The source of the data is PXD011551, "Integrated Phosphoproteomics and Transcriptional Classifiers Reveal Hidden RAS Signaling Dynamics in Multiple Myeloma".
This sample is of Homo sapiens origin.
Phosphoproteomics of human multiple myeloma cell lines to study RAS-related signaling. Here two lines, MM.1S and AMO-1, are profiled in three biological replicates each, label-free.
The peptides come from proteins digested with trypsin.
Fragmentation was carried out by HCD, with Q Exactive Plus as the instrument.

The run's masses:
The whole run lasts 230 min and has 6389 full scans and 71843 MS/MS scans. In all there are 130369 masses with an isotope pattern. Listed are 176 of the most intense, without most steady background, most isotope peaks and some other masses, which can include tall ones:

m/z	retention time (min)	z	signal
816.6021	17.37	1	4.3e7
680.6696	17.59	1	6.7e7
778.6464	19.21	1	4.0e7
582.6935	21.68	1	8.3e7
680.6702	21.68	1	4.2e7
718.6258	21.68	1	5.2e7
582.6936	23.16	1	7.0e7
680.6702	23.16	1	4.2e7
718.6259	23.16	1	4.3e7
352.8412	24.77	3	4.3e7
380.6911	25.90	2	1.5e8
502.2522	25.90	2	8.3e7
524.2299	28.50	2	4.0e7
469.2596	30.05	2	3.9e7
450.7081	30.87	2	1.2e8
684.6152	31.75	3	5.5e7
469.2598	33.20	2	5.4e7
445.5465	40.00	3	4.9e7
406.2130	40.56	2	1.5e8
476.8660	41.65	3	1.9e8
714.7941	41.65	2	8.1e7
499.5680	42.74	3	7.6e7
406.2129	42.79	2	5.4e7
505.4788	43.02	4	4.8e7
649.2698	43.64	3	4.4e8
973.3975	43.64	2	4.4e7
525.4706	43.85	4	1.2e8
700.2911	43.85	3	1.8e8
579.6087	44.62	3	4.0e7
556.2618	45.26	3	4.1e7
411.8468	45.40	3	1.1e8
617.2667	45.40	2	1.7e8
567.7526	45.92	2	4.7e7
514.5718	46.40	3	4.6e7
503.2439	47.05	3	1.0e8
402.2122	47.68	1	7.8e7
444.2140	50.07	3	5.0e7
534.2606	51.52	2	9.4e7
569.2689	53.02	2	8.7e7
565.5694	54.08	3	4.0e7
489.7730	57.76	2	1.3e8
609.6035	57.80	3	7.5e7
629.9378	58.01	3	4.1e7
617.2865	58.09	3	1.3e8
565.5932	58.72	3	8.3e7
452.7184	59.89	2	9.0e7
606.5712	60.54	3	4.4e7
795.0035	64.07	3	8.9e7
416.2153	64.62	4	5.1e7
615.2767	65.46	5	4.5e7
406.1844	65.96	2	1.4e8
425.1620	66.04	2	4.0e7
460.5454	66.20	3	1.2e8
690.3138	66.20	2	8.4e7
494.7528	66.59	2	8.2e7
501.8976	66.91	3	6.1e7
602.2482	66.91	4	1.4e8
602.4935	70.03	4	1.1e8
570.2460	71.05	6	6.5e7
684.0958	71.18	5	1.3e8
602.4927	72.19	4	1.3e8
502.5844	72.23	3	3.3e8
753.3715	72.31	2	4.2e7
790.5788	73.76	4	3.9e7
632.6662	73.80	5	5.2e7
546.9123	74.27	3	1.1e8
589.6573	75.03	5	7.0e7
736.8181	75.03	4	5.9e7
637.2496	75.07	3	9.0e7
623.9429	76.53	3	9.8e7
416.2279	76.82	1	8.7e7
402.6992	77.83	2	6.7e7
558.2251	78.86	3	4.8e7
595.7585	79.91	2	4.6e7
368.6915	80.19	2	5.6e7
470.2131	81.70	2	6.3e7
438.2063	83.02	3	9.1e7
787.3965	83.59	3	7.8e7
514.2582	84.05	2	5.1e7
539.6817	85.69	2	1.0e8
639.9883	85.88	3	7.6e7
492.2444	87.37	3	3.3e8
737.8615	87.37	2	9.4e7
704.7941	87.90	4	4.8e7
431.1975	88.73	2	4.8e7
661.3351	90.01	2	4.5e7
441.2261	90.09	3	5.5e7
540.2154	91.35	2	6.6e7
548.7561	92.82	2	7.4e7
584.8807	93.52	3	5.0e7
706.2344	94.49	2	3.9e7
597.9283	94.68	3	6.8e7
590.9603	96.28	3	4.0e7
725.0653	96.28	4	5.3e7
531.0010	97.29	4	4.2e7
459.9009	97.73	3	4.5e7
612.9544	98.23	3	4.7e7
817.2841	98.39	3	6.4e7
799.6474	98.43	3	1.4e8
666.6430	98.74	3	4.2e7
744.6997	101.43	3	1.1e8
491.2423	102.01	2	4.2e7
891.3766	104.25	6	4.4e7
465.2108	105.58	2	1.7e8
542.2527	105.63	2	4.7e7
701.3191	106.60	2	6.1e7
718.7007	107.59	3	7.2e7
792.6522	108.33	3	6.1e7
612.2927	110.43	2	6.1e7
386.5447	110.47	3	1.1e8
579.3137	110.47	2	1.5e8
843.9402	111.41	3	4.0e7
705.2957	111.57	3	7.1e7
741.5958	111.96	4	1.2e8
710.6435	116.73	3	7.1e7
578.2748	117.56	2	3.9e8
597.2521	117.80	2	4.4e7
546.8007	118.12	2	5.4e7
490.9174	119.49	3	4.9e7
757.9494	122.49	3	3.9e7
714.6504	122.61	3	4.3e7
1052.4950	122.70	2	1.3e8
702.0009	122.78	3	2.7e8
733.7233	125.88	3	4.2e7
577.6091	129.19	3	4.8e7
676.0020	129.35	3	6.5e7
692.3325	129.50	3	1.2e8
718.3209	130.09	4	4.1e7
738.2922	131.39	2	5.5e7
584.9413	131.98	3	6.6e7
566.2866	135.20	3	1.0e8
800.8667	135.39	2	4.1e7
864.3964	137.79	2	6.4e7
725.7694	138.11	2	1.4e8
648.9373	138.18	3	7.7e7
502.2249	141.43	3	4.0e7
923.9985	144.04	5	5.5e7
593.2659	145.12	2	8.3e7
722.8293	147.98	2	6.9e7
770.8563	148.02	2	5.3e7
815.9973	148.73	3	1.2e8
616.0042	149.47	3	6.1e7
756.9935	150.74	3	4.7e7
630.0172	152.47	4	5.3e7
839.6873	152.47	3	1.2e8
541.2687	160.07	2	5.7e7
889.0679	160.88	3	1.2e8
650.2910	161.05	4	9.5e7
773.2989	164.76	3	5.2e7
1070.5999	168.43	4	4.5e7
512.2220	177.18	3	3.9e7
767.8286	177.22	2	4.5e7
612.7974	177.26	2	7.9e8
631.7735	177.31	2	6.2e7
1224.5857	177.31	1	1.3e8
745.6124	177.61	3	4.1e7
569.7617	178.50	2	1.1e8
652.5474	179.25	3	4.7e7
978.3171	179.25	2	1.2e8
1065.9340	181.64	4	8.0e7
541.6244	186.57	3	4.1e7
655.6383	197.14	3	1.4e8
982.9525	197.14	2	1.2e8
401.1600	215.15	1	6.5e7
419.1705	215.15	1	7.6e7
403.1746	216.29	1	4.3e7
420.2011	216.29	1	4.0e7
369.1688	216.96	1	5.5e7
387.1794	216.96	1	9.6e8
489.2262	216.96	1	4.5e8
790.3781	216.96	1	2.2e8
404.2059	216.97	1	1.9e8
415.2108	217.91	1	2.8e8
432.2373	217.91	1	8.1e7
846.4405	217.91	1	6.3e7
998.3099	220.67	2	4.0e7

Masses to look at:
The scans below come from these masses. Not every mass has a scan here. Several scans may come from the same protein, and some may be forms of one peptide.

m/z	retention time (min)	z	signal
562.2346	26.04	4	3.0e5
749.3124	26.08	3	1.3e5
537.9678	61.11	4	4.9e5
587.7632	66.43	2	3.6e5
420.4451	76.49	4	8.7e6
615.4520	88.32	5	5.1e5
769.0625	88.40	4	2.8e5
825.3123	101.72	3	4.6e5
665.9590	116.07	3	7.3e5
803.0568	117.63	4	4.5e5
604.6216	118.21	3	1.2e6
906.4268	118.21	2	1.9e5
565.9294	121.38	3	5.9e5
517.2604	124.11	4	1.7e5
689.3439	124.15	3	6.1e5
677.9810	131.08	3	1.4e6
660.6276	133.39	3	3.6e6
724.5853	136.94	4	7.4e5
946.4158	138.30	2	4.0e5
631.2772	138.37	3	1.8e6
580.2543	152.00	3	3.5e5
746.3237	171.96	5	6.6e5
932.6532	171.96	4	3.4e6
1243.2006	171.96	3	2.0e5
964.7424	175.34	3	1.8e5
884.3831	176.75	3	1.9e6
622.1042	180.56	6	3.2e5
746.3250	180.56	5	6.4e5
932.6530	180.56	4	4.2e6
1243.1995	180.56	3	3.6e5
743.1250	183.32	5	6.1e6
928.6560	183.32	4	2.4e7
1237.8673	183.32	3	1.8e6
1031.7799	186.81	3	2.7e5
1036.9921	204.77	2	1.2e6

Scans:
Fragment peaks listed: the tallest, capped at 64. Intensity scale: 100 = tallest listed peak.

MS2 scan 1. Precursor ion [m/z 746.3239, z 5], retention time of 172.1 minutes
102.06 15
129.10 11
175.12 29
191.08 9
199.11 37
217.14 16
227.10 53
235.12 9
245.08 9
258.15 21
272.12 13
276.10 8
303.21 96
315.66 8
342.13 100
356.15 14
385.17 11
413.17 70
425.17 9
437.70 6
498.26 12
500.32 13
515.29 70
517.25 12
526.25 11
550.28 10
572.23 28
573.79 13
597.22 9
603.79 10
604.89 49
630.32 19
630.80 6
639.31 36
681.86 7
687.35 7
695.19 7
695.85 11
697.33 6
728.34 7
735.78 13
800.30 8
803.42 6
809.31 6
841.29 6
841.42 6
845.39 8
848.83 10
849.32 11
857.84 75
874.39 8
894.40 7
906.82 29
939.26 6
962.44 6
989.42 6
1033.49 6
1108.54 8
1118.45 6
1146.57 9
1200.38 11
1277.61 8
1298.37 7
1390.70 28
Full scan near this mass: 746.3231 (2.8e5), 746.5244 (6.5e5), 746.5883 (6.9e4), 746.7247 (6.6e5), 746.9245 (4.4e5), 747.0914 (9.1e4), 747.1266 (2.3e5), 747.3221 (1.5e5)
Top hit: MLPHAPGVQM(+15.99)QAIPEDAIPEES(+79.97)GDEDEDDPDKR
Posterior probability: 90%
Runners-up: none found
Matched peaks: 102.06 [immonium E], 175.12 [y1], 199.11 [internal-PE-CO], 217.14 [a2], 227.10 [internal-PE], 235.12 [internal-PH], 245.08 [internal-ED], 258.15 [y4++], 276.10 [internal-QM(+15.99)], 303.21 [y2], 315.66 [y5++], 342.13 [internal-PED], 356.15 [internal-PEE], 413.17 [internal-PEDA], 437.70 [y7++], 515.29 [y4], 526.25 [internal-PEDAI], 550.28 [b5], 603.79 [b11++], 604.89 [y15+++], 630.32 [y5], 630.80 [b12-NH3++], 639.31 [b12++], 695.19 [internal-PEES(+79.97)GD], 695.85 [b13++], 803.42 [b8], 809.31 [y14-H3PO4++], 857.84 [y15-H3PO4++], 874.39 [y7], 906.82 [y15++], 989.42 [y8], 1277.61 [b12], 1390.70 [b13]

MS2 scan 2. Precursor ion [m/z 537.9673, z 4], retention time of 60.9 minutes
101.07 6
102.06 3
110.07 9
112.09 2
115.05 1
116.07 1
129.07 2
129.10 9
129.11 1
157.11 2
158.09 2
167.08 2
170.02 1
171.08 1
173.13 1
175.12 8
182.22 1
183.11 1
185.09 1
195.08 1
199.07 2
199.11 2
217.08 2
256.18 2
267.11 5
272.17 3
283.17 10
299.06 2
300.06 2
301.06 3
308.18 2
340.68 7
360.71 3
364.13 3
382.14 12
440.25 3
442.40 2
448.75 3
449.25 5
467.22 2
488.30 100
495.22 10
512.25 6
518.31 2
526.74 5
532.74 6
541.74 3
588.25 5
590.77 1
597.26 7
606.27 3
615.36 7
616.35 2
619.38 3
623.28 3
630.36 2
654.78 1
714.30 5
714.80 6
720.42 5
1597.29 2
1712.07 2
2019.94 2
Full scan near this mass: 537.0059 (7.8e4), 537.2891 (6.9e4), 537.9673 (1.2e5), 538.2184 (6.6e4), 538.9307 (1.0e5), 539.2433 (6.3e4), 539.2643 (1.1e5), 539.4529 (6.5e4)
Top hit: HEDLQTDES(+79.97)SMDDRHPR picked at isotope +1
Posterior probability: 55%
Runners-up: HEDLQTDESS(+79.97)MDDRHPR picked at isotope +1 [40%]
Localization is not certain.
Matched peaks (top candidate): 101.07 [immonium Q], 102.06 [immonium E], 110.07 [immonium H], 112.09 [immonium R-NH3], 157.11 [y1-H2O], 158.09 [y1-NH3], 175.12 [y1], 267.11 [b2], 272.17 [y2], 283.17 [y4++], 340.68 [y5++], 364.13 [b3-H2O], 382.14 [b3], 467.22 [a4], 495.22 [b4], 541.74 [y9-H3PO4++], 606.27 [y10-H3PO4++], 623.28 [b5], 714.30 [y12-H3PO4++], 714.80 [y12-H3PO4++ iso1]

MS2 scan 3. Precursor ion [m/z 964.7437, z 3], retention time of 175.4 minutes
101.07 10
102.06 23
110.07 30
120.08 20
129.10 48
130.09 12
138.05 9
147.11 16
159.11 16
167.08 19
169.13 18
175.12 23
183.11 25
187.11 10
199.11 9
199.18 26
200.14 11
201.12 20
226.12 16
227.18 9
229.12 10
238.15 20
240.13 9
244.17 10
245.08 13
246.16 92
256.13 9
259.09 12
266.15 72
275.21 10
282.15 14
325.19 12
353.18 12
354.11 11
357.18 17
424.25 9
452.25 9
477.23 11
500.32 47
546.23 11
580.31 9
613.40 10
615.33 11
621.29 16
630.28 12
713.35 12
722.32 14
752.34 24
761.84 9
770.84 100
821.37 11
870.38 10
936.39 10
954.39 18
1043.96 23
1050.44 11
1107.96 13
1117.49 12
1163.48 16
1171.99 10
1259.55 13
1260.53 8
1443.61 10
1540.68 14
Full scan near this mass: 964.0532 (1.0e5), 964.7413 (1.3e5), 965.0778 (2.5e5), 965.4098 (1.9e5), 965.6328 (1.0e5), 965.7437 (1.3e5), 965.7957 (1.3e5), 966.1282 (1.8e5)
Top hit: SVS(+79.97)PVQDLDDDTPPSPAHSDMPYDAR
Posterior probability: 95%
Runners-up: none found
Matched peaks: 101.07 [immonium Q], 110.07 [immonium H], 159.11 [a2], 175.12 [y1], 187.11 [b2], 199.11 [internal-TP], 201.12 [internal-DL-CO], 229.12 [internal-DL], 246.16 [y2], 256.13 [b3-H3PO4], 282.15 [internal-PPS], 325.19 [internal-PVQ], 353.18 [b4-H3PO4], 354.11 [b3], 452.25 [b5-H3PO4], 546.23 [y9++], 580.31 [b6-H3PO4], 621.29 [y5], 630.28 [y11++], 722.32 [y13++], 752.34 [y6], 761.84 [y14-H2O++], 770.84 [y14++], 821.37 [y15++], 870.38 [y16-NH3++], 936.39 [y17++], 954.39 [y8], 1050.44 [y19++], 1107.96 [y20++], 1163.48 [y21-NH3++], 1171.99 [y21++], 1259.55 [y11], 1443.61 [y13], 1540.68 [y14]

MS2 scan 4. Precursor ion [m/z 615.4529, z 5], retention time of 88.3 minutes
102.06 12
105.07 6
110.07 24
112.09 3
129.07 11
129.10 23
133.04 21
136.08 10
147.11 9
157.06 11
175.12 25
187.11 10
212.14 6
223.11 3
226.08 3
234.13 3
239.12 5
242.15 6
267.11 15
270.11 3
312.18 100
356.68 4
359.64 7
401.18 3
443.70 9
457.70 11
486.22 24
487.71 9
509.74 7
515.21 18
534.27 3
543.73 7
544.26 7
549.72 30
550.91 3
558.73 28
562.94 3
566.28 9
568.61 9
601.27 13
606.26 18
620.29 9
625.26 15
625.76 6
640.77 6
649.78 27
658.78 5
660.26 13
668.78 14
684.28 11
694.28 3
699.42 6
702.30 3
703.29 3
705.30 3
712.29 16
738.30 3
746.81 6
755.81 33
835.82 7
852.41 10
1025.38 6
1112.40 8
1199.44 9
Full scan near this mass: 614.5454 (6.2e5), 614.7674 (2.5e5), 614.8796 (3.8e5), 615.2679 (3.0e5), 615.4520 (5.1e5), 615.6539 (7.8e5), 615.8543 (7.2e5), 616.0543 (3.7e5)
Top hit: HEAGRS(+79.97)PVDSLSSC(+57.02)SSSYDGSDREDHR
Posterior probability: 99%
Runners-up: none found
Matched peaks: 102.06 [immonium E], 110.07 [immonium H], 112.09 [immonium R-NH3], 129.07 [internal-AG], 133.04 [immonium C(cam)], 136.08 [immonium Y], 175.12 [y1], 239.12 [a2], 267.11 [b2], 312.18 [y2], 356.68 [y5++], 359.64 [b6++], 401.18 [internal-DRE], 457.70 [b8++], 486.22 [y8++], 509.74 [b10-H3PO4++], 515.21 [b9++], 543.73 [y9++], 549.72 [b10-H2O++], 558.73 [b10++], 566.28 [b11-H3PO4++], 606.26 [b11-H2O++], 620.29 [b6-H3PO4], 625.26 [y10++], 649.78 [b12-H2O++], 658.78 [b12++], 660.26 [y11-NH3++], 668.78 [y11++], 702.30 [b13++], 703.29 [y12-H2O++], 712.29 [y12++], 746.81 [y13-H2O++], 755.81 [y13++], 835.82 [y14++]

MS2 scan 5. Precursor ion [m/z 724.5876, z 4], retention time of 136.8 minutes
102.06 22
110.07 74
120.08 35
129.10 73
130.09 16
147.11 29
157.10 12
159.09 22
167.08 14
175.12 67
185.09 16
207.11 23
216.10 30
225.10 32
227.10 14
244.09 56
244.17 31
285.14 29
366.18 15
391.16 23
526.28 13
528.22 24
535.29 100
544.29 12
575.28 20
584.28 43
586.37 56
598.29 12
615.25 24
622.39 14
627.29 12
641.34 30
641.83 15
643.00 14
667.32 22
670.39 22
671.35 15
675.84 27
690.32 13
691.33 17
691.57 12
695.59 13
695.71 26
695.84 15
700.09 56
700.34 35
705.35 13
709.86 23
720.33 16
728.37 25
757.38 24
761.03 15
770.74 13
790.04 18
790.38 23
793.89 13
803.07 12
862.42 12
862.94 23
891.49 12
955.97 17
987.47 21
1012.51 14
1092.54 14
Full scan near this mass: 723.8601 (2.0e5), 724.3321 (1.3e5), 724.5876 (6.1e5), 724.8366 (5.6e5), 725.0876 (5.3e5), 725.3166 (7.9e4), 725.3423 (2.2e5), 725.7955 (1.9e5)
Top hit: NEFHSPIGLTRPS(+79.97)PDERES(+79.97)PSVKR
Posterior probability: 70%
Runners-up: NEFHS(+79.97)PIGLTRPSPDERES(+79.97)PSVKR [15%]; NEFHSPIGLT(+79.97)RPSPDERES(+79.97)PSVKR [5%]
Localization is not certain.
Matched peaks (top candidate): 102.06 [immonium E], 110.07 [immonium H], 120.08 [immonium F], 157.10 [internal-SP-CO], 167.08 [internal-SP-H2O], 175.12 [y1], 185.09 [internal-SP], 216.10 [a2], 225.10 [internal-HS], 244.09 [b2], 285.14 [internal-FH], 391.16 [b3], 528.22 [b4], 535.29 [y9-H3PO4++], 575.28 [y9-H2O++], 584.28 [y9++], 586.37 [y5], 615.25 [b5], 641.34 [y11-H3PO4++], 690.32 [y11++], 700.09 [precursor-H3PO4++++], 700.34 [precursor-H3PO4++++ iso1], 709.86 [b13-H3PO4++], 720.33 [precursor-NH3++++], 761.03 [y19+++], 790.04 [y20+++]

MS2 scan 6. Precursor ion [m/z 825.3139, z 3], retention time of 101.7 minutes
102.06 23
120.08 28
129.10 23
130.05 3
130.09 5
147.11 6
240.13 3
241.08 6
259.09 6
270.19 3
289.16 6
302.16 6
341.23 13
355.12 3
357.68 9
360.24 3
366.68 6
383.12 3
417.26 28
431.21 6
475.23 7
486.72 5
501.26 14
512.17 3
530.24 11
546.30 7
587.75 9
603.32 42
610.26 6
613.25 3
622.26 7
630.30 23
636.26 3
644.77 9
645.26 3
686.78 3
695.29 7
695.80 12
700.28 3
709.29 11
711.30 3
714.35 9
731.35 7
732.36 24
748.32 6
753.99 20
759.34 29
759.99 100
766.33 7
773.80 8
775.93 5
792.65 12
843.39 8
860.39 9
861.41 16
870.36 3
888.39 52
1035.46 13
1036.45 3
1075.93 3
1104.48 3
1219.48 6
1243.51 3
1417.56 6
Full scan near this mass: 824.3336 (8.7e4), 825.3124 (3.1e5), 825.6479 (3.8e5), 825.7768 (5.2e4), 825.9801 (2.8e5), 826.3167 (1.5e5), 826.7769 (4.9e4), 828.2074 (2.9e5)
Top hit: RIAC(+57.02)EEEFS(+79.97)DS(+79.97)EEEGEGGRK
Posterior probability: 99%
Runners-up: none found
Matched peaks: 102.06 [immonium E], 120.08 [immonium F], 129.10 [y1-H2O], 130.09 [y1-NH3], 147.11 [y1], 241.08 [internal-EE-H2O], 259.09 [internal-EE], 270.19 [b2], 302.16 [y6++], 341.23 [b3], 357.68 [y7-H2O++], 360.24 [y3], 366.68 [y7++], 417.26 [y4], 431.21 [y8++], 486.72 [y9-H2O++], 501.26 [b4], 530.24 [y10-H3PO4++], 546.30 [y5], 587.75 [y11-H3PO4++], 603.32 [y6], 610.26 [b10-H3PO4++], 630.30 [b5], 714.35 [y7-H2O], 731.35 [a6], 732.36 [y7], 759.34 [b6], 792.65 [precursor-H3PO4+++], 843.39 [y8-H2O], 860.39 [a7], 861.41 [y8], 888.39 [b7], 1035.46 [b8], 1104.48 [b9-H3PO4]

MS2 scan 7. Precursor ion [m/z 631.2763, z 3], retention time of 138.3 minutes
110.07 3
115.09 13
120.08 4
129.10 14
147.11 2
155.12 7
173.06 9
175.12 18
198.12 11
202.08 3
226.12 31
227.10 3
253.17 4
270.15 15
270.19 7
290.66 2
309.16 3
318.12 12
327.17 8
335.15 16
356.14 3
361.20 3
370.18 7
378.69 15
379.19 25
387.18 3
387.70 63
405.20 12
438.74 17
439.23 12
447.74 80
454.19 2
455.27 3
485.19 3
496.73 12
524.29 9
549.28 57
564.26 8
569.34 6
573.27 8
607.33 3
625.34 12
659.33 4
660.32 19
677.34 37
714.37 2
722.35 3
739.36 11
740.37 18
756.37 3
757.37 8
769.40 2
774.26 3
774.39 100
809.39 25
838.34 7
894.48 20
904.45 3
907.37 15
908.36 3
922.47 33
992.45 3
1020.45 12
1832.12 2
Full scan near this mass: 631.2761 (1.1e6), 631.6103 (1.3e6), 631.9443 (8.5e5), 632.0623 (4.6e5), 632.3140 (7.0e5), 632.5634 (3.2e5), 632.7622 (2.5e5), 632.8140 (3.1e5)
Top hit: LRGQS(+79.97)TDS(+79.97)LPQTIC(+57.02)R
Posterior probability: 85%
Runners-up: LRGQST(+79.97)DS(+79.97)LPQTIC(+57.02)R [15%]
Localization is not certain.
Matched peaks (top candidate): 175.12 [y1], 198.12 [internal-PQ-CO], 226.12 [internal-PQ], 253.17 [b2-NH3], 270.19 [b2], 309.16 [internal-PQT-H2O], 318.12 [y2-NH3], 327.17 [internal-PQT], 335.15 [y2], 378.69 [y6-H2O++], 379.19 [y6-NH3++], 387.70 [y6++], 454.19 [b8-H3PO4++], 455.27 [b4], 524.29 [b5-H3PO4], 549.28 [y4], 625.34 [b6-H3PO4], 659.33 [y5-H2O], 660.32 [y5-NH3], 677.34 [y5], 740.37 [b7-H3PO4], 757.37 [y6-NH3], 774.39 [y6], 838.34 [b7], 907.37 [b8-H3PO4], 1020.45 [b9-H3PO4]

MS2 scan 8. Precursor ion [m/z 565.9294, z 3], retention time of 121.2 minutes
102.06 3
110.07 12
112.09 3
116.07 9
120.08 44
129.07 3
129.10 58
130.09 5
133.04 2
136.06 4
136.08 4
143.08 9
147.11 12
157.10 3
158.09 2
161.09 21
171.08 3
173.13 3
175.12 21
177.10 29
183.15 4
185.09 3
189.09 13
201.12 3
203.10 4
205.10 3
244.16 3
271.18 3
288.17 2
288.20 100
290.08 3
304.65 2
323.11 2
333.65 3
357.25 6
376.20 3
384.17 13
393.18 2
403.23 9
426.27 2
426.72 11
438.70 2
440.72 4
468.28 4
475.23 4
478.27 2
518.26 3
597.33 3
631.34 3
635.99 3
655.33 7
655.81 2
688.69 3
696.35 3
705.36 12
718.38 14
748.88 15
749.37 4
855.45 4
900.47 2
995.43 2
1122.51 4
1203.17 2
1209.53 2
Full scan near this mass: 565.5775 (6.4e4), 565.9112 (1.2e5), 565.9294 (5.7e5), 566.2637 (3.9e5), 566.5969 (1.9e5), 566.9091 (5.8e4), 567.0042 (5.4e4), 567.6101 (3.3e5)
Top hit: TSTDRHS(+79.97)LSLDDIR
Posterior probability: 95%
Runners-up: none found
Matched peaks: 110.07 [immonium H], 112.09 [immonium R-NH3], 158.09 [y1-NH3], 161.09 [a2], 171.08 [b2-H2O], 173.13 [internal-LS-CO], 175.12 [y1], 189.09 [b2], 201.12 [internal-LS], 271.18 [y2-NH3], 288.20 [y2], 384.17 [b7-H3PO4++], 403.23 [y3], 440.72 [b8-H3PO4++], 518.26 [y4], 597.33 [y10-H3PO4++], 631.34 [y5], 705.36 [y12-H3PO4++], 718.38 [y6], 748.88 [y13-H3PO4++], 900.47 [y8-H3PO4]

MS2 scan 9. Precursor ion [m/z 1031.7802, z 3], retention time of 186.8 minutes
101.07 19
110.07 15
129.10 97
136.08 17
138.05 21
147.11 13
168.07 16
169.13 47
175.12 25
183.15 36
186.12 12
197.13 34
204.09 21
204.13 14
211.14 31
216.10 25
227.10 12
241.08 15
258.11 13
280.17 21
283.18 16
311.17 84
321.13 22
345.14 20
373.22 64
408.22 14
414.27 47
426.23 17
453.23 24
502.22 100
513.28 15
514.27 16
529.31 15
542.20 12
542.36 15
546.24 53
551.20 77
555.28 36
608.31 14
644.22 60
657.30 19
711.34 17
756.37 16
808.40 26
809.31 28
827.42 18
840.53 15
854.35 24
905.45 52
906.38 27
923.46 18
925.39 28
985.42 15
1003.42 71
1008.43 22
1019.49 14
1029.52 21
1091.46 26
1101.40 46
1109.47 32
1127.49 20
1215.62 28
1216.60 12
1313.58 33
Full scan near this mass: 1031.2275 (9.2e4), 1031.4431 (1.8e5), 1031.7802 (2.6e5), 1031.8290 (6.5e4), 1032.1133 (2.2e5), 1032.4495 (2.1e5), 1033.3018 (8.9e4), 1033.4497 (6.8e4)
Top hit: not identified

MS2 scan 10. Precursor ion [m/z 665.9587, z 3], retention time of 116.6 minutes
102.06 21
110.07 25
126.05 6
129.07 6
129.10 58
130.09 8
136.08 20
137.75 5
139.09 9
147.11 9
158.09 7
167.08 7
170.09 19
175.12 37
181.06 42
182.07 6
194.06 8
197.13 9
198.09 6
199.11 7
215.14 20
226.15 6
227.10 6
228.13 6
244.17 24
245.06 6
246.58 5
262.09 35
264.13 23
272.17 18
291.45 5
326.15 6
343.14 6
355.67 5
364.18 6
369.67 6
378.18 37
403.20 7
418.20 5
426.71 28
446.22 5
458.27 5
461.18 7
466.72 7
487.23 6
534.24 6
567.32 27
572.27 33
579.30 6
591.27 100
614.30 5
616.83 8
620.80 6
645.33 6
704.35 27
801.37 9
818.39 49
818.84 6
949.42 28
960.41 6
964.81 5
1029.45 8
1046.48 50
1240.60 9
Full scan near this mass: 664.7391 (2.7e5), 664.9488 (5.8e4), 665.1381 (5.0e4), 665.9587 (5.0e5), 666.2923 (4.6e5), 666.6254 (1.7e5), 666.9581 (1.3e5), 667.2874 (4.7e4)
Top hit: NM(+15.99)QAKS(+79.97)PPPMNLGMNNR
Posterior probability: 99%
Runners-up: none found
Matched peaks: 158.09 [y1-NH3], 175.12 [y1], 198.09 [b2-CH4SO], 228.13 [internal-NL], 245.06 [b2-NH3], 262.09 [b2], 378.18 [b7-H3PO4++], 403.20 [y3], 426.71 [b8-H3PO4++], 461.18 [b4], 534.24 [y4], 572.27 [y10++], 591.27 [y5], 620.80 [y11++], 704.35 [y6], 801.37 [y7-NH3], 818.39 [y7], 949.42 [y8], 1029.45 [y9-NH3], 1046.48 [y9], 1240.60 [y11]

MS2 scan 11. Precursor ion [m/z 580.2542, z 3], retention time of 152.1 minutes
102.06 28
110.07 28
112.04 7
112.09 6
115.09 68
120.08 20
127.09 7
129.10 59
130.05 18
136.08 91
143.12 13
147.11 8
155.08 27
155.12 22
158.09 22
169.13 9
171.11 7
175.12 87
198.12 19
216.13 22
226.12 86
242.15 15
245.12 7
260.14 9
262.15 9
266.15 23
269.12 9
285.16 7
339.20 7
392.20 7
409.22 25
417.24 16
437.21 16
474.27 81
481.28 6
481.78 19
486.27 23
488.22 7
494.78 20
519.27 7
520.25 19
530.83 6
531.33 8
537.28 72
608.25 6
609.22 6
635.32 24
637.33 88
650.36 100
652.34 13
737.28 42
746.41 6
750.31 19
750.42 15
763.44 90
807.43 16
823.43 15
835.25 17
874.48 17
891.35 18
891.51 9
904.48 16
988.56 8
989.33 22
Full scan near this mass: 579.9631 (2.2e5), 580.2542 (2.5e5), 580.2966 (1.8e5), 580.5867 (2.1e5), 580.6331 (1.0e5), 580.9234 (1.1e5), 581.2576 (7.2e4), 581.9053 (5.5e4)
Top hit: (+42.01)-SES(+79.97)GHSQPGLYGIER
Posterior probability: 45%
Runners-up: (+42.01)-SESGHS(+79.97)QPGLYGIER [35%]; (+42.01)-S(+79.97)ESGHSQPGLYGIER [15%]
Localization is not certain.
Matched peaks (top candidate): 102.06 [a1], 110.07 [immonium H], 112.09 [immonium R-NH3], 130.05 [b1], 136.08 [immonium Y], 158.09 [y1-NH3], 175.12 [y1], 417.24 [y3], 474.27 [y4], 609.22 [b6-H3PO4], 637.33 [y5], 737.28 [b7-H3PO4], 750.42 [y6], 807.43 [y7], 835.25 [b7], 891.35 [b9-H3PO4], 904.48 [y8], 989.33 [b9]

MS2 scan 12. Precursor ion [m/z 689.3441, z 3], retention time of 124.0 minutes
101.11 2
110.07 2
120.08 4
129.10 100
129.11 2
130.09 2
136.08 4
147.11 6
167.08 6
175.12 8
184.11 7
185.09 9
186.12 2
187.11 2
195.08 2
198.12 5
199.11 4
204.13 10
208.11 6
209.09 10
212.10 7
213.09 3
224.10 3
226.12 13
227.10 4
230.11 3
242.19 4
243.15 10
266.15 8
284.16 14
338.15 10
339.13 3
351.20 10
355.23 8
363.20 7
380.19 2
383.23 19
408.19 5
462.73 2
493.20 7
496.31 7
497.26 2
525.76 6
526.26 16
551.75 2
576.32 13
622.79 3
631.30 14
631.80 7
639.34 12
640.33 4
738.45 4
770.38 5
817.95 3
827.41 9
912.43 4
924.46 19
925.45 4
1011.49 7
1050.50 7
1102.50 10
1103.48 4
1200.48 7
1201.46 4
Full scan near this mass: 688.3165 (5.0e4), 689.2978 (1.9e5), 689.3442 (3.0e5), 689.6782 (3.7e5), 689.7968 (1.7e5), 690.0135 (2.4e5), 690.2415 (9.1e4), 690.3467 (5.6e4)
Top hit: KNPSVVIKPEAC(+57.02)S(+79.97)PQFGK
Posterior probability: 90%
Runners-up: none found
Matched peaks: 101.11 [a1], 120.08 [immonium F], 129.10 [y1-H2O], 130.09 [y1-NH3], 147.11 [y1], 186.12 [y2-H2O], 187.11 [y2-NH3], 204.13 [y2], 226.12 [b2-NH3], 243.15 [b2], 351.20 [y3], 551.75 [y10-H3PO4++], 576.32 [y5], 738.45 [b7], 912.43 [y16++], 1102.50 [y10-H3PO4], 1200.48 [y10]

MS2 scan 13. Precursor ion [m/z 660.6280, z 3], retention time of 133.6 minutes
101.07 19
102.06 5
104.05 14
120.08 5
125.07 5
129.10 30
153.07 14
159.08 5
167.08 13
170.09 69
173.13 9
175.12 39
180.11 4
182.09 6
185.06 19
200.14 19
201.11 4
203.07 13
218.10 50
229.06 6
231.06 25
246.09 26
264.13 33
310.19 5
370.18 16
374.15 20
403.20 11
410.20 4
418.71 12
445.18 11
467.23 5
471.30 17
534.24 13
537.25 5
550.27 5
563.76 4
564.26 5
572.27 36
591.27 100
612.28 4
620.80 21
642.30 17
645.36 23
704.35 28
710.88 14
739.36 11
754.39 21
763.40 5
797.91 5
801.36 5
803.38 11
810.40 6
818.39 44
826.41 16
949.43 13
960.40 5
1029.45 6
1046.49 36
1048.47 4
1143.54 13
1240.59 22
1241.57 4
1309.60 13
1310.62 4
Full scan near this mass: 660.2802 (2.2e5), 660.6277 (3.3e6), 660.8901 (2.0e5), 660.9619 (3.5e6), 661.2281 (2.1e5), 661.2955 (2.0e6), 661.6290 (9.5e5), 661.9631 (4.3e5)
Compared with scan 10, the neutral mass is about 15.99 Da lighter. Recurring here: scan 10's y5, y6, y7, y8, y9, y10++, y11 and y11++. Shifted by that mass: scan 10's b2 to 246.09, b4 to 445.18.
Top hit: NMQAKS(+79.97)PPPMNLGMNNR
Posterior probability: 99%
Runners-up: none found
Matched peaks: 101.07 [immonium Q], 104.05 [immonium M], 175.12 [y1], 200.14 [internal-AK], 218.10 [a2], 229.06 [b2-NH3], 246.09 [b2], 370.18 [b7-H3PO4++], 374.15 [b3], 403.20 [y3], 418.71 [b8-H3PO4++], 445.18 [b4], 467.23 [b9-H3PO4++], 534.24 [y4], 537.25 [internal-PPPMN], 563.76 [y10-NH3++], 564.26 [y10-NH3++ iso1], 572.27 [y10++], 591.27 [y5], 612.28 [y11-NH3++], 620.80 [y11++], 642.30 [b6-H3PO4], 704.35 [y6], 739.36 [b7-H3PO4], 801.36 [y7-NH3], 818.39 [y7], 949.43 [y8], 1029.45 [y9-NH3], 1046.49 [y9], 1143.54 [y10], 1240.59 [y11]

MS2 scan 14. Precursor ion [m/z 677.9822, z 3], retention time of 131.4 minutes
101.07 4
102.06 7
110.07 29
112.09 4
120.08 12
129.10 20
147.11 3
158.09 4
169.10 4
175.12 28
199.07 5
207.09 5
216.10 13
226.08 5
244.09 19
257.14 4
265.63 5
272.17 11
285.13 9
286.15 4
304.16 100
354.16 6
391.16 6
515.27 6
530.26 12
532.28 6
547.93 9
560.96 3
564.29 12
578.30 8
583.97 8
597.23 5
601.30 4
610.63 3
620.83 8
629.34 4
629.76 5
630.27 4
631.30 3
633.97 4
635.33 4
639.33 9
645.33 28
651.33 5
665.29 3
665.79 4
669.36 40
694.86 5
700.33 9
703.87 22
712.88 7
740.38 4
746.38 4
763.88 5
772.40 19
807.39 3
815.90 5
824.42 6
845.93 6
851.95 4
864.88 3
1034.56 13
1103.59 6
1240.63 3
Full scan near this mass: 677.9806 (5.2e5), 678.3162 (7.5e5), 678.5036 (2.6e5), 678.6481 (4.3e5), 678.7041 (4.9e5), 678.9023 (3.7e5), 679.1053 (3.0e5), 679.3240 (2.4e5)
Top hit: NEFHS(+79.97)PIGLTRPSPDER
Posterior probability: 99%
Runners-up: none found
Matched peaks: 102.06 [immonium E], 110.07 [immonium H], 112.09 [immonium R-NH3], 120.08 [immonium F], 158.09 [y1-NH3], 175.12 [y1], 216.10 [a2], 226.08 [b2-H2O], 244.09 [b2], 257.14 [internal-FH-CO], 285.13 [internal-FH], 286.15 [y2-H2O], 304.16 [y2], 391.16 [b3], 547.93 [y14+++], 564.29 [y10++], 669.36 [y12++], 700.33 [y6], 703.87 [y13-H3PO4++], 772.40 [y14-H3PO4++], 815.90 [b15-H3PO4++], 845.93 [y15-H3PO4++], 864.88 [b15++]

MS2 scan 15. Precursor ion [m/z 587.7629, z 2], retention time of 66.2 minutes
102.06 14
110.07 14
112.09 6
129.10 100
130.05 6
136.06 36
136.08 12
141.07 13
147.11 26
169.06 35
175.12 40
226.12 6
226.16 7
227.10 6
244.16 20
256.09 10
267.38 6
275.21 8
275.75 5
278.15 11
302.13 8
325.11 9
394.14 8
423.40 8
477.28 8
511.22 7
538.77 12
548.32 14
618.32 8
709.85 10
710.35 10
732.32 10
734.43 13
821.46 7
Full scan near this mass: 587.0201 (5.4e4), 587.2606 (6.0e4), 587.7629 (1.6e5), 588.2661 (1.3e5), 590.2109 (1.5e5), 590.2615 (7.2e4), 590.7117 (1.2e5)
Top hit: (+42.01)-S(+79.97)GSSSVAAMKK
Posterior probability: 70%
Runners-up: (+42.01)-SGS(+79.97)SSVAAMKK [25%]
Localization is not certain.
Matched peaks (top candidate): 129.10 [y1-H2O], 147.11 [y1], 169.06 [b2-H3PO4], 256.09 [b3-H3PO4], 275.21 [y2], 477.28 [y4], 538.77 [precursor-H3PO4++], 548.32 [y5], 734.43 [y7], 821.46 [y8]

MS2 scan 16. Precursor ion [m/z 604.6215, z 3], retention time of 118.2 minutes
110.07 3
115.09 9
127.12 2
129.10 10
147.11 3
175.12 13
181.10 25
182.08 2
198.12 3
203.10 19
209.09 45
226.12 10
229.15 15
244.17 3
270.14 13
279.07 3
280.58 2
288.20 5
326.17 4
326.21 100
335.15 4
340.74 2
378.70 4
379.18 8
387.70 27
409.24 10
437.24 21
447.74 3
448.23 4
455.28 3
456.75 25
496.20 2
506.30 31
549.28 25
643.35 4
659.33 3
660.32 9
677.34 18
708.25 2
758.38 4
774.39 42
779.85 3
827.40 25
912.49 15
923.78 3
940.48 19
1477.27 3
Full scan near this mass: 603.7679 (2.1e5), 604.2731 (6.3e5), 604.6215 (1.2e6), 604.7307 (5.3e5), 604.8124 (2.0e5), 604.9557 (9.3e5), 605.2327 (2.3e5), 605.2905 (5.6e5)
Compared with scan 7, this peptide measures about 79.96 Da lighter. Shared peaks include scan 7's b4, y1, y2, y4, y5, y6 and y6++. Moved by the same mass: scan 7's b7 to 758.38.
Top hit: LRGQSTDS(+79.97)LPQTIC(+57.02)R
Posterior probability: 99%
Runners-up: none found
Matched peaks: 175.12 [y1], 335.15 [y2], 378.70 [y6-H2O++], 379.18 [y6-NH3++], 387.70 [y6++], 448.23 [y3], 455.28 [b4], 549.28 [y4], 643.35 [b6], 659.33 [y5-H2O], 660.32 [y5-NH3], 677.34 [y5], 758.38 [b7], 774.39 [y6], 827.40 [b8-H3PO4], 940.48 [b9-H3PO4]

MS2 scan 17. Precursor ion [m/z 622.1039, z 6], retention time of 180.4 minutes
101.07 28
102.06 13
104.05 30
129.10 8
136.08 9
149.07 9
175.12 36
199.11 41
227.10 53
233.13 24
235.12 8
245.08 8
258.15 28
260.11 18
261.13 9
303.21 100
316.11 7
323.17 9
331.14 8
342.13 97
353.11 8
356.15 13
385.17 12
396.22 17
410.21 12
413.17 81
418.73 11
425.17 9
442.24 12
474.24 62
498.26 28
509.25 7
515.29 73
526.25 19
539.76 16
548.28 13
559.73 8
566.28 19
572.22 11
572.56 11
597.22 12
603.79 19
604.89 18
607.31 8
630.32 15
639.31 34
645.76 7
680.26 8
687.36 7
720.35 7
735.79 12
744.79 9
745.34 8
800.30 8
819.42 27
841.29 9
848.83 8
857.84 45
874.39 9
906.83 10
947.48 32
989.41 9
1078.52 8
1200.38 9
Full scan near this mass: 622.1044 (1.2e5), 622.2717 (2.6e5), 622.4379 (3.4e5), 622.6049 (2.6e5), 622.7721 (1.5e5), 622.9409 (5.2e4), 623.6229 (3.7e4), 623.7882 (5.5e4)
Same neutral mass as scan 1, in a different charge state, but 8 min later. A modification may sit on another residue here, which would move the fragments between the two sites. Recurring here: that scan's y2, y4, y4++, y5, y7, y8, y15++ and y15+++.
Top hit: M(+15.99)LPHAPGVQMQAIPEDAIPEES(+79.97)GDEDEDDPDKR
Posterior probability: 99%
Runners-up: none found
Matched peaks: 101.07 [immonium Q], 102.06 [immonium E], 104.05 [immonium M], 175.12 [y1], 199.11 [internal-PE-CO], 227.10 [internal-PE], 233.13 [a2], 235.12 [internal-PH], 245.08 [internal-ED], 258.15 [y4++], 260.11 [internal-QM], 261.13 [b2], 303.21 [y2], 316.11 [internal-EDA], 331.14 [internal-MQA], 342.13 [internal-PED], 356.15 [internal-PEE], 410.21 [b8++], 413.17 [internal-PEDA], 474.24 [b9++], 515.29 [y4], 526.25 [internal-PEDAI], 539.76 [b10++], 559.73 [y9++], 566.28 [b5], 603.79 [b11++], 604.89 [y15+++], 630.32 [y5], 639.31 [b12++], 645.76 [y11++], 680.26 [y12-H3PO4++], 720.35 [b7], 744.79 [y13-H3PO4++], 819.42 [b8], 857.84 [y15-H3PO4++], 874.39 [y7], 906.83 [y15++], 947.48 [b9], 989.41 [y8], 1078.52 [b10]

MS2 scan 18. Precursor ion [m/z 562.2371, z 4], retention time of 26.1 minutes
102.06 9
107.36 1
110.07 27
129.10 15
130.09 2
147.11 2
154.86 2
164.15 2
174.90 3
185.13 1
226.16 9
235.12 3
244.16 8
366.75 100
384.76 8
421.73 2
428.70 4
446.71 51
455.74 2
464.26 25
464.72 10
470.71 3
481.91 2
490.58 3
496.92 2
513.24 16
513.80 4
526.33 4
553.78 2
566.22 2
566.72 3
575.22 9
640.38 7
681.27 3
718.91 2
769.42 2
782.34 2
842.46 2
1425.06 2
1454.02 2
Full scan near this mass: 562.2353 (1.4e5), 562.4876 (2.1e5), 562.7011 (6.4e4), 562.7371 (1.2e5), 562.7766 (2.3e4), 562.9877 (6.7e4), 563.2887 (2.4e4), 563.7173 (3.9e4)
Top hit: HPKGEEGS(+79.97)DDDETENGPKPK
Posterior probability: 85%
Runners-up: other [15%]
Matched peaks: 102.06 [immonium E], 110.07 [immonium H], 129.10 [y1-H2O], 130.09 [y1-NH3], 147.11 [y1], 226.16 [y2-H2O], 235.12 [b2], 244.16 [y2], 526.33 [y5], 575.22 [b11-H3PO4++], 640.38 [y6], 769.42 [y7]

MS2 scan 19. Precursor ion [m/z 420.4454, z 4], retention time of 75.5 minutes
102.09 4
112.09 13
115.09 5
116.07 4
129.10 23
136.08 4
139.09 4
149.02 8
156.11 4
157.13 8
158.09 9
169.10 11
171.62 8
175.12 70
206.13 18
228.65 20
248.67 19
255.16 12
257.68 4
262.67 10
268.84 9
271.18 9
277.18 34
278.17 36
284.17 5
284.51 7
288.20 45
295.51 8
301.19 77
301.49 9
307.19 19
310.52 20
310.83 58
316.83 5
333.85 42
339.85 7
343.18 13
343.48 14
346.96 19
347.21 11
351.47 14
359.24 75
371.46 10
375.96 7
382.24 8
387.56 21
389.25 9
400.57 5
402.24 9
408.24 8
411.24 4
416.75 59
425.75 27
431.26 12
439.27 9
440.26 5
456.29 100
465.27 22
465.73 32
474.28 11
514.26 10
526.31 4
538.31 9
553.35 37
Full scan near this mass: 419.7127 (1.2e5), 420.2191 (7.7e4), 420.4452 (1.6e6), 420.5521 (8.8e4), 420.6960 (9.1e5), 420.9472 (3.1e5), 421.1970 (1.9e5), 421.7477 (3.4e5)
Top hit: unassigned

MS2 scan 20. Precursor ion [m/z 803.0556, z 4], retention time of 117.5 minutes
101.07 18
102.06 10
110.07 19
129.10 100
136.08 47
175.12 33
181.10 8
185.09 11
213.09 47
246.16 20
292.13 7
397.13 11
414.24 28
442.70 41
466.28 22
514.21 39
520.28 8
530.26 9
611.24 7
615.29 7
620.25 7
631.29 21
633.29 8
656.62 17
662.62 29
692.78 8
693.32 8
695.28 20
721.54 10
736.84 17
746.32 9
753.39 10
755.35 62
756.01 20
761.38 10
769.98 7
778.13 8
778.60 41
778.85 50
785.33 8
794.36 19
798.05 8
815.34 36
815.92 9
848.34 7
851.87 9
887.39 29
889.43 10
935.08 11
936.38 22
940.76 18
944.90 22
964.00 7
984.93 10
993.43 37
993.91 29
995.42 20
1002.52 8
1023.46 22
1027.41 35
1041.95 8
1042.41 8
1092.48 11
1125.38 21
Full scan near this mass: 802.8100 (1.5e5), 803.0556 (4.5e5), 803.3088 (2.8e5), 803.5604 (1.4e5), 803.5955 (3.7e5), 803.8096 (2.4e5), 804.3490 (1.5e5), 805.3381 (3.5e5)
Top hit: KGLN(+0.98)GC(+57.02)DS(+79.97)PDPDADDSVGHS(+79.97)PESEDKYR picked at isotope +1
Posterior probability: 90%
Runners-up: none found
Matched peaks: 102.06 [immonium E], 110.07 [immonium H], 136.08 [immonium Y], 175.12 [y1], 185.09 [internal-PD-CO], 213.09 [internal-PD], 414.24 [b4], 466.28 [y3], 514.21 [b10-H3PO4++], 615.29 [y10-H3PO4++], 620.25 [b12-H3PO4++], 631.29 [b6], 692.78 [y11++], 693.32 [y5-NH3], 695.28 [y18+++], 736.84 [y13-H3PO4++], 746.32 [b7], 794.36 [y14-H3PO4++], 815.34 [b8-H3PO4], 851.87 [y15-H3PO4++], 887.39 [y16-H3PO4++], 936.38 [y16++], 944.90 [y17-H3PO4++], 993.43 [y18-H3PO4++], 1023.46 [y8], 1027.41 [b10-H3PO4], 1042.41 [y18++], 1092.48 [y9-H3PO4], 1125.38 [b10]

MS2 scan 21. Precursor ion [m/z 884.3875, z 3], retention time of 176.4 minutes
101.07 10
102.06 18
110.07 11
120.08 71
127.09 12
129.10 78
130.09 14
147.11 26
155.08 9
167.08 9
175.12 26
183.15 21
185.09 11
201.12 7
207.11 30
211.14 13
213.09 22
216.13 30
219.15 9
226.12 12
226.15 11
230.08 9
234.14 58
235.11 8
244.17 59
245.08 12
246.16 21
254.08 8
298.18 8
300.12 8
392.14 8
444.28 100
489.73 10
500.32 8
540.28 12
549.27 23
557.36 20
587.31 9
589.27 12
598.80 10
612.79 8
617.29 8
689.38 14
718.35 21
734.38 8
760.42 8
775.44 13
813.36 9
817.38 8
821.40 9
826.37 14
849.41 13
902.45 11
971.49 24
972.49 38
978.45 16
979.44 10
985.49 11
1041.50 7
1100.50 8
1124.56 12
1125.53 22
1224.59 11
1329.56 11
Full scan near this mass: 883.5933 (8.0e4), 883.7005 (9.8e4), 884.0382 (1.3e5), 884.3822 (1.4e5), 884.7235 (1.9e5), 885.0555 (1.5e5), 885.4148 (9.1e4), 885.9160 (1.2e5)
Top hit: SKKGGEFDEFVNDDT(+79.97)DDDLPISK
Posterior probability: 99%
Runners-up: none found
Matched peaks: 102.06 [immonium E], 120.08 [immonium F], 129.10 [y1-H2O], 130.09 [y1-NH3], 147.11 [y1], 183.15 [internal-LP-CO], 201.12 [internal-IS], 211.14 [internal-LP], 216.13 [b2], 230.08 [internal-ND], 234.14 [y2], 245.08 [internal-DE], 298.18 [internal-PIS], 392.14 [internal-EFD], 444.28 [y4], 489.73 [b9++], 557.36 [y5], 587.31 [b6], 612.79 [b11++], 734.38 [b7], 826.37 [b15-H3PO4++], 849.41 [b8], 902.45 [y8], 978.45 [b9], 985.49 [y9-H3PO4], 1100.50 [y10-H3PO4], 1125.53 [b10], 1224.59 [b11], 1329.56 [y12-H3PO4]

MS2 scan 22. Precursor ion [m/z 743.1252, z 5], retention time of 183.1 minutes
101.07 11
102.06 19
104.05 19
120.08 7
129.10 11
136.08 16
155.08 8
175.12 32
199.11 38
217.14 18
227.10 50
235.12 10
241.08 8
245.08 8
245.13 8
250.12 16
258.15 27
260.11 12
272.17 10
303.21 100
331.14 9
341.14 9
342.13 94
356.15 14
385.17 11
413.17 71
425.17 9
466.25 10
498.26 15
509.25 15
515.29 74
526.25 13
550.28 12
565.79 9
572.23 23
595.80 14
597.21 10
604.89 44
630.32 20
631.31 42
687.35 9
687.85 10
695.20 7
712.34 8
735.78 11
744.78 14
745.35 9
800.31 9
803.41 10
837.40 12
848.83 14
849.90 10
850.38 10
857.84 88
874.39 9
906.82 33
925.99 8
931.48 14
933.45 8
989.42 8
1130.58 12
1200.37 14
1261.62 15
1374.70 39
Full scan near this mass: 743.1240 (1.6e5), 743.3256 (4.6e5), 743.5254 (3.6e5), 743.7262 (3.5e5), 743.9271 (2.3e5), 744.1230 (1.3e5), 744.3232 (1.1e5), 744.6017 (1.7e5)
Relative to scan 17, this peptide measures about 15.99 Da lighter. Recurring here: that scan's y2, y4, y4++, y5, y7, y8, y15++ and y15+++. Moved by the same mass, divided by the ion's charge: that scan's b2 to 245.13, b5 to 550.28, b9 to 931.48, b9++ to 466.25, b11++ to 595.80.
Top hit: MLPHAPGVQMQAIPEDAIPEES(+79.97)GDEDEDDPDKR
Posterior probability: 99%
Runners-up: none found
Matched peaks: 101.07 [immonium Q], 102.06 [immonium E], 104.05 [immonium M], 155.08 [internal-PG], 175.12 [y1], 199.11 [internal-PE-CO], 217.14 [a2], 227.10 [internal-PE], 235.12 [internal-PH], 245.08 [internal-ED], 245.13 [b2], 258.15 [y4++], 260.11 [internal-QM], 303.21 [y2], 331.14 [internal-MQA], 342.13 [internal-PED], 356.15 [internal-PEE], 413.17 [internal-PEDA], 466.25 [b9++], 515.29 [y4], 526.25 [internal-PEDAI], 550.28 [b5], 595.80 [b11++], 604.89 [y15+++], 630.32 [y5], 631.31 [b12++], 687.85 [b13++], 744.78 [y13-H3PO4++], 745.35 [y6], 849.90 [b16-NH3++], 857.84 [y15-H3PO4++], 874.39 [y7], 906.82 [y15++], 931.48 [b9], 989.42 [y8], 1261.62 [b12], 1374.70 [b13]

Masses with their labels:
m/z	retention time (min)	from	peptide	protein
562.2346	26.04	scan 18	HPKGEEGS(+79.97)DDDETENGPKPK	CTR9
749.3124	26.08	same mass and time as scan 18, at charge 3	HPKGEEGS(+79.97)DDDETENGPKPK	CTR9
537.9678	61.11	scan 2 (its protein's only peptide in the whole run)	HEDLQTDES(+79.97)SMDDRHPR picked at isotope +1 (site uncertain)	RANBP10 (rests on one peptide)
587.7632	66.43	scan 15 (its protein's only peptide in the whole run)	(+42.01)-S(+79.97)GSSSVAAMKK (site uncertain)	GNG5 (rests on one peptide)
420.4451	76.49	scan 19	no label	-
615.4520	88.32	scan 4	HEAGRS(+79.97)PVDSLSSC(+57.02)SSSYDGSDREDHR	MEF2C
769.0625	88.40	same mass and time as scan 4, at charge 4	HEAGRS(+79.97)PVDSLSSC(+57.02)SSSYDGSDREDHR	MEF2C
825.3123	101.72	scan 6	RIAC(+57.02)EEEFS(+79.97)DS(+79.97)EEEGEGGRK	HDAC1
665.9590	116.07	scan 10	NM(+15.99)QAKS(+79.97)PPPMNLGMNNR	MEF2C
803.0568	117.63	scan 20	KGLN(+0.98)GC(+57.02)DS(+79.97)PDPDADDSVGHS(+79.97)PESEDKYR picked at isotope +1	MEF2C
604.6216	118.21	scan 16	LRGQSTDS(+79.97)LPQTIC(+57.02)R	FRMD6
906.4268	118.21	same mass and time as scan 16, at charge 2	LRGQSTDS(+79.97)LPQTIC(+57.02)R	FRMD6
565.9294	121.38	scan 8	TSTDRHS(+79.97)LSLDDIR	FRMD6
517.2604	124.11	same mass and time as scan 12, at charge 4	KNPSVVIKPEAC(+57.02)S(+79.97)PQFGK	ATRIP
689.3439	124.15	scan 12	KNPSVVIKPEAC(+57.02)S(+79.97)PQFGK	ATRIP
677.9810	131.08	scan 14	NEFHS(+79.97)PIGLTRPSPDER	MEF2C
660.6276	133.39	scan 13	NMQAKS(+79.97)PPPMNLGMNNR	MEF2C
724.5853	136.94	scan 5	NEFHSPIGLTRPS(+79.97)PDERES(+79.97)PSVKR (site uncertain)	MEF2C
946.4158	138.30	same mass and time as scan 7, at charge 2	LRGQS(+79.97)TDS(+79.97)LPQTIC(+57.02)R (site uncertain)	FRMD6
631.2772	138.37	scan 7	LRGQS(+79.97)TDS(+79.97)LPQTIC(+57.02)R (site uncertain)	FRMD6
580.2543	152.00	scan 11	(+42.01)-SES(+79.97)GHSQPGLYGIER (site uncertain)	SMG9
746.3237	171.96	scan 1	MLPHAPGVQM(+15.99)QAIPEDAIPEES(+79.97)GDEDEDDPDKR	HDAC1
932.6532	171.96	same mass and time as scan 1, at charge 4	MLPHAPGVQM(+15.99)QAIPEDAIPEES(+79.97)GDEDEDDPDKR	HDAC1
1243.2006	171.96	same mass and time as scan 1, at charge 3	MLPHAPGVQM(+15.99)QAIPEDAIPEES(+79.97)GDEDEDDPDKR	HDAC1
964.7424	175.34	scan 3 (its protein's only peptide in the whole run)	SVS(+79.97)PVQDLDDDTPPSPAHSDMPYDAR	FOXN3 (rests on one peptide)
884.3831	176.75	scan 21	SKKGGEFDEFVNDDT(+79.97)DDDLPISK	CTR9
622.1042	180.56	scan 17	M(+15.99)LPHAPGVQMQAIPEDAIPEES(+79.97)GDEDEDDPDKR	HDAC1
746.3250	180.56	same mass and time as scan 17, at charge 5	M(+15.99)LPHAPGVQMQAIPEDAIPEES(+79.97)GDEDEDDPDKR	HDAC1
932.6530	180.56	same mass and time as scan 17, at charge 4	M(+15.99)LPHAPGVQMQAIPEDAIPEES(+79.97)GDEDEDDPDKR	HDAC1
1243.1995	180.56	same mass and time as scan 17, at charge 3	M(+15.99)LPHAPGVQMQAIPEDAIPEES(+79.97)GDEDEDDPDKR	HDAC1
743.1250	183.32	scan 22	MLPHAPGVQMQAIPEDAIPEES(+79.97)GDEDEDDPDKR	HDAC1
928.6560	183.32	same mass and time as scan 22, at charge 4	MLPHAPGVQMQAIPEDAIPEES(+79.97)GDEDEDDPDKR	HDAC1
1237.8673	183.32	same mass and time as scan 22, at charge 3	MLPHAPGVQMQAIPEDAIPEES(+79.97)GDEDEDDPDKR	HDAC1
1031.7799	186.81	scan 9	no label	-
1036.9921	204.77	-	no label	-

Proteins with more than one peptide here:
- Scans 1, 6, 17 and 22: 2 peptides of Histone deacetylase 1 (HDAC1, Q13547). These scans cover residues 372-404 and 413-432 of its 482 residues.
- Scans 4, 5, 10, 13, 14 and 20: 5 peptides of Myocyte-specific enhancer factor 2C (MEF2C, Q06413). These scans cover residues 91-118, 235-251 and 414-464 of its 473 residues.
- Scans 7, 8 and 16: 2 peptides of FERM domain-containing protein 6 (FRMD6, Q96NE9). These scans cover residues 518-532 and 536-549 of its 622 residues.
- Scans 18 and 21: 2 peptides of RNA polymerase-associated protein CTR9 homolog (CTR9, Q6PD62). These scans cover residues 911-933 and 963-982 of its 1173 residues.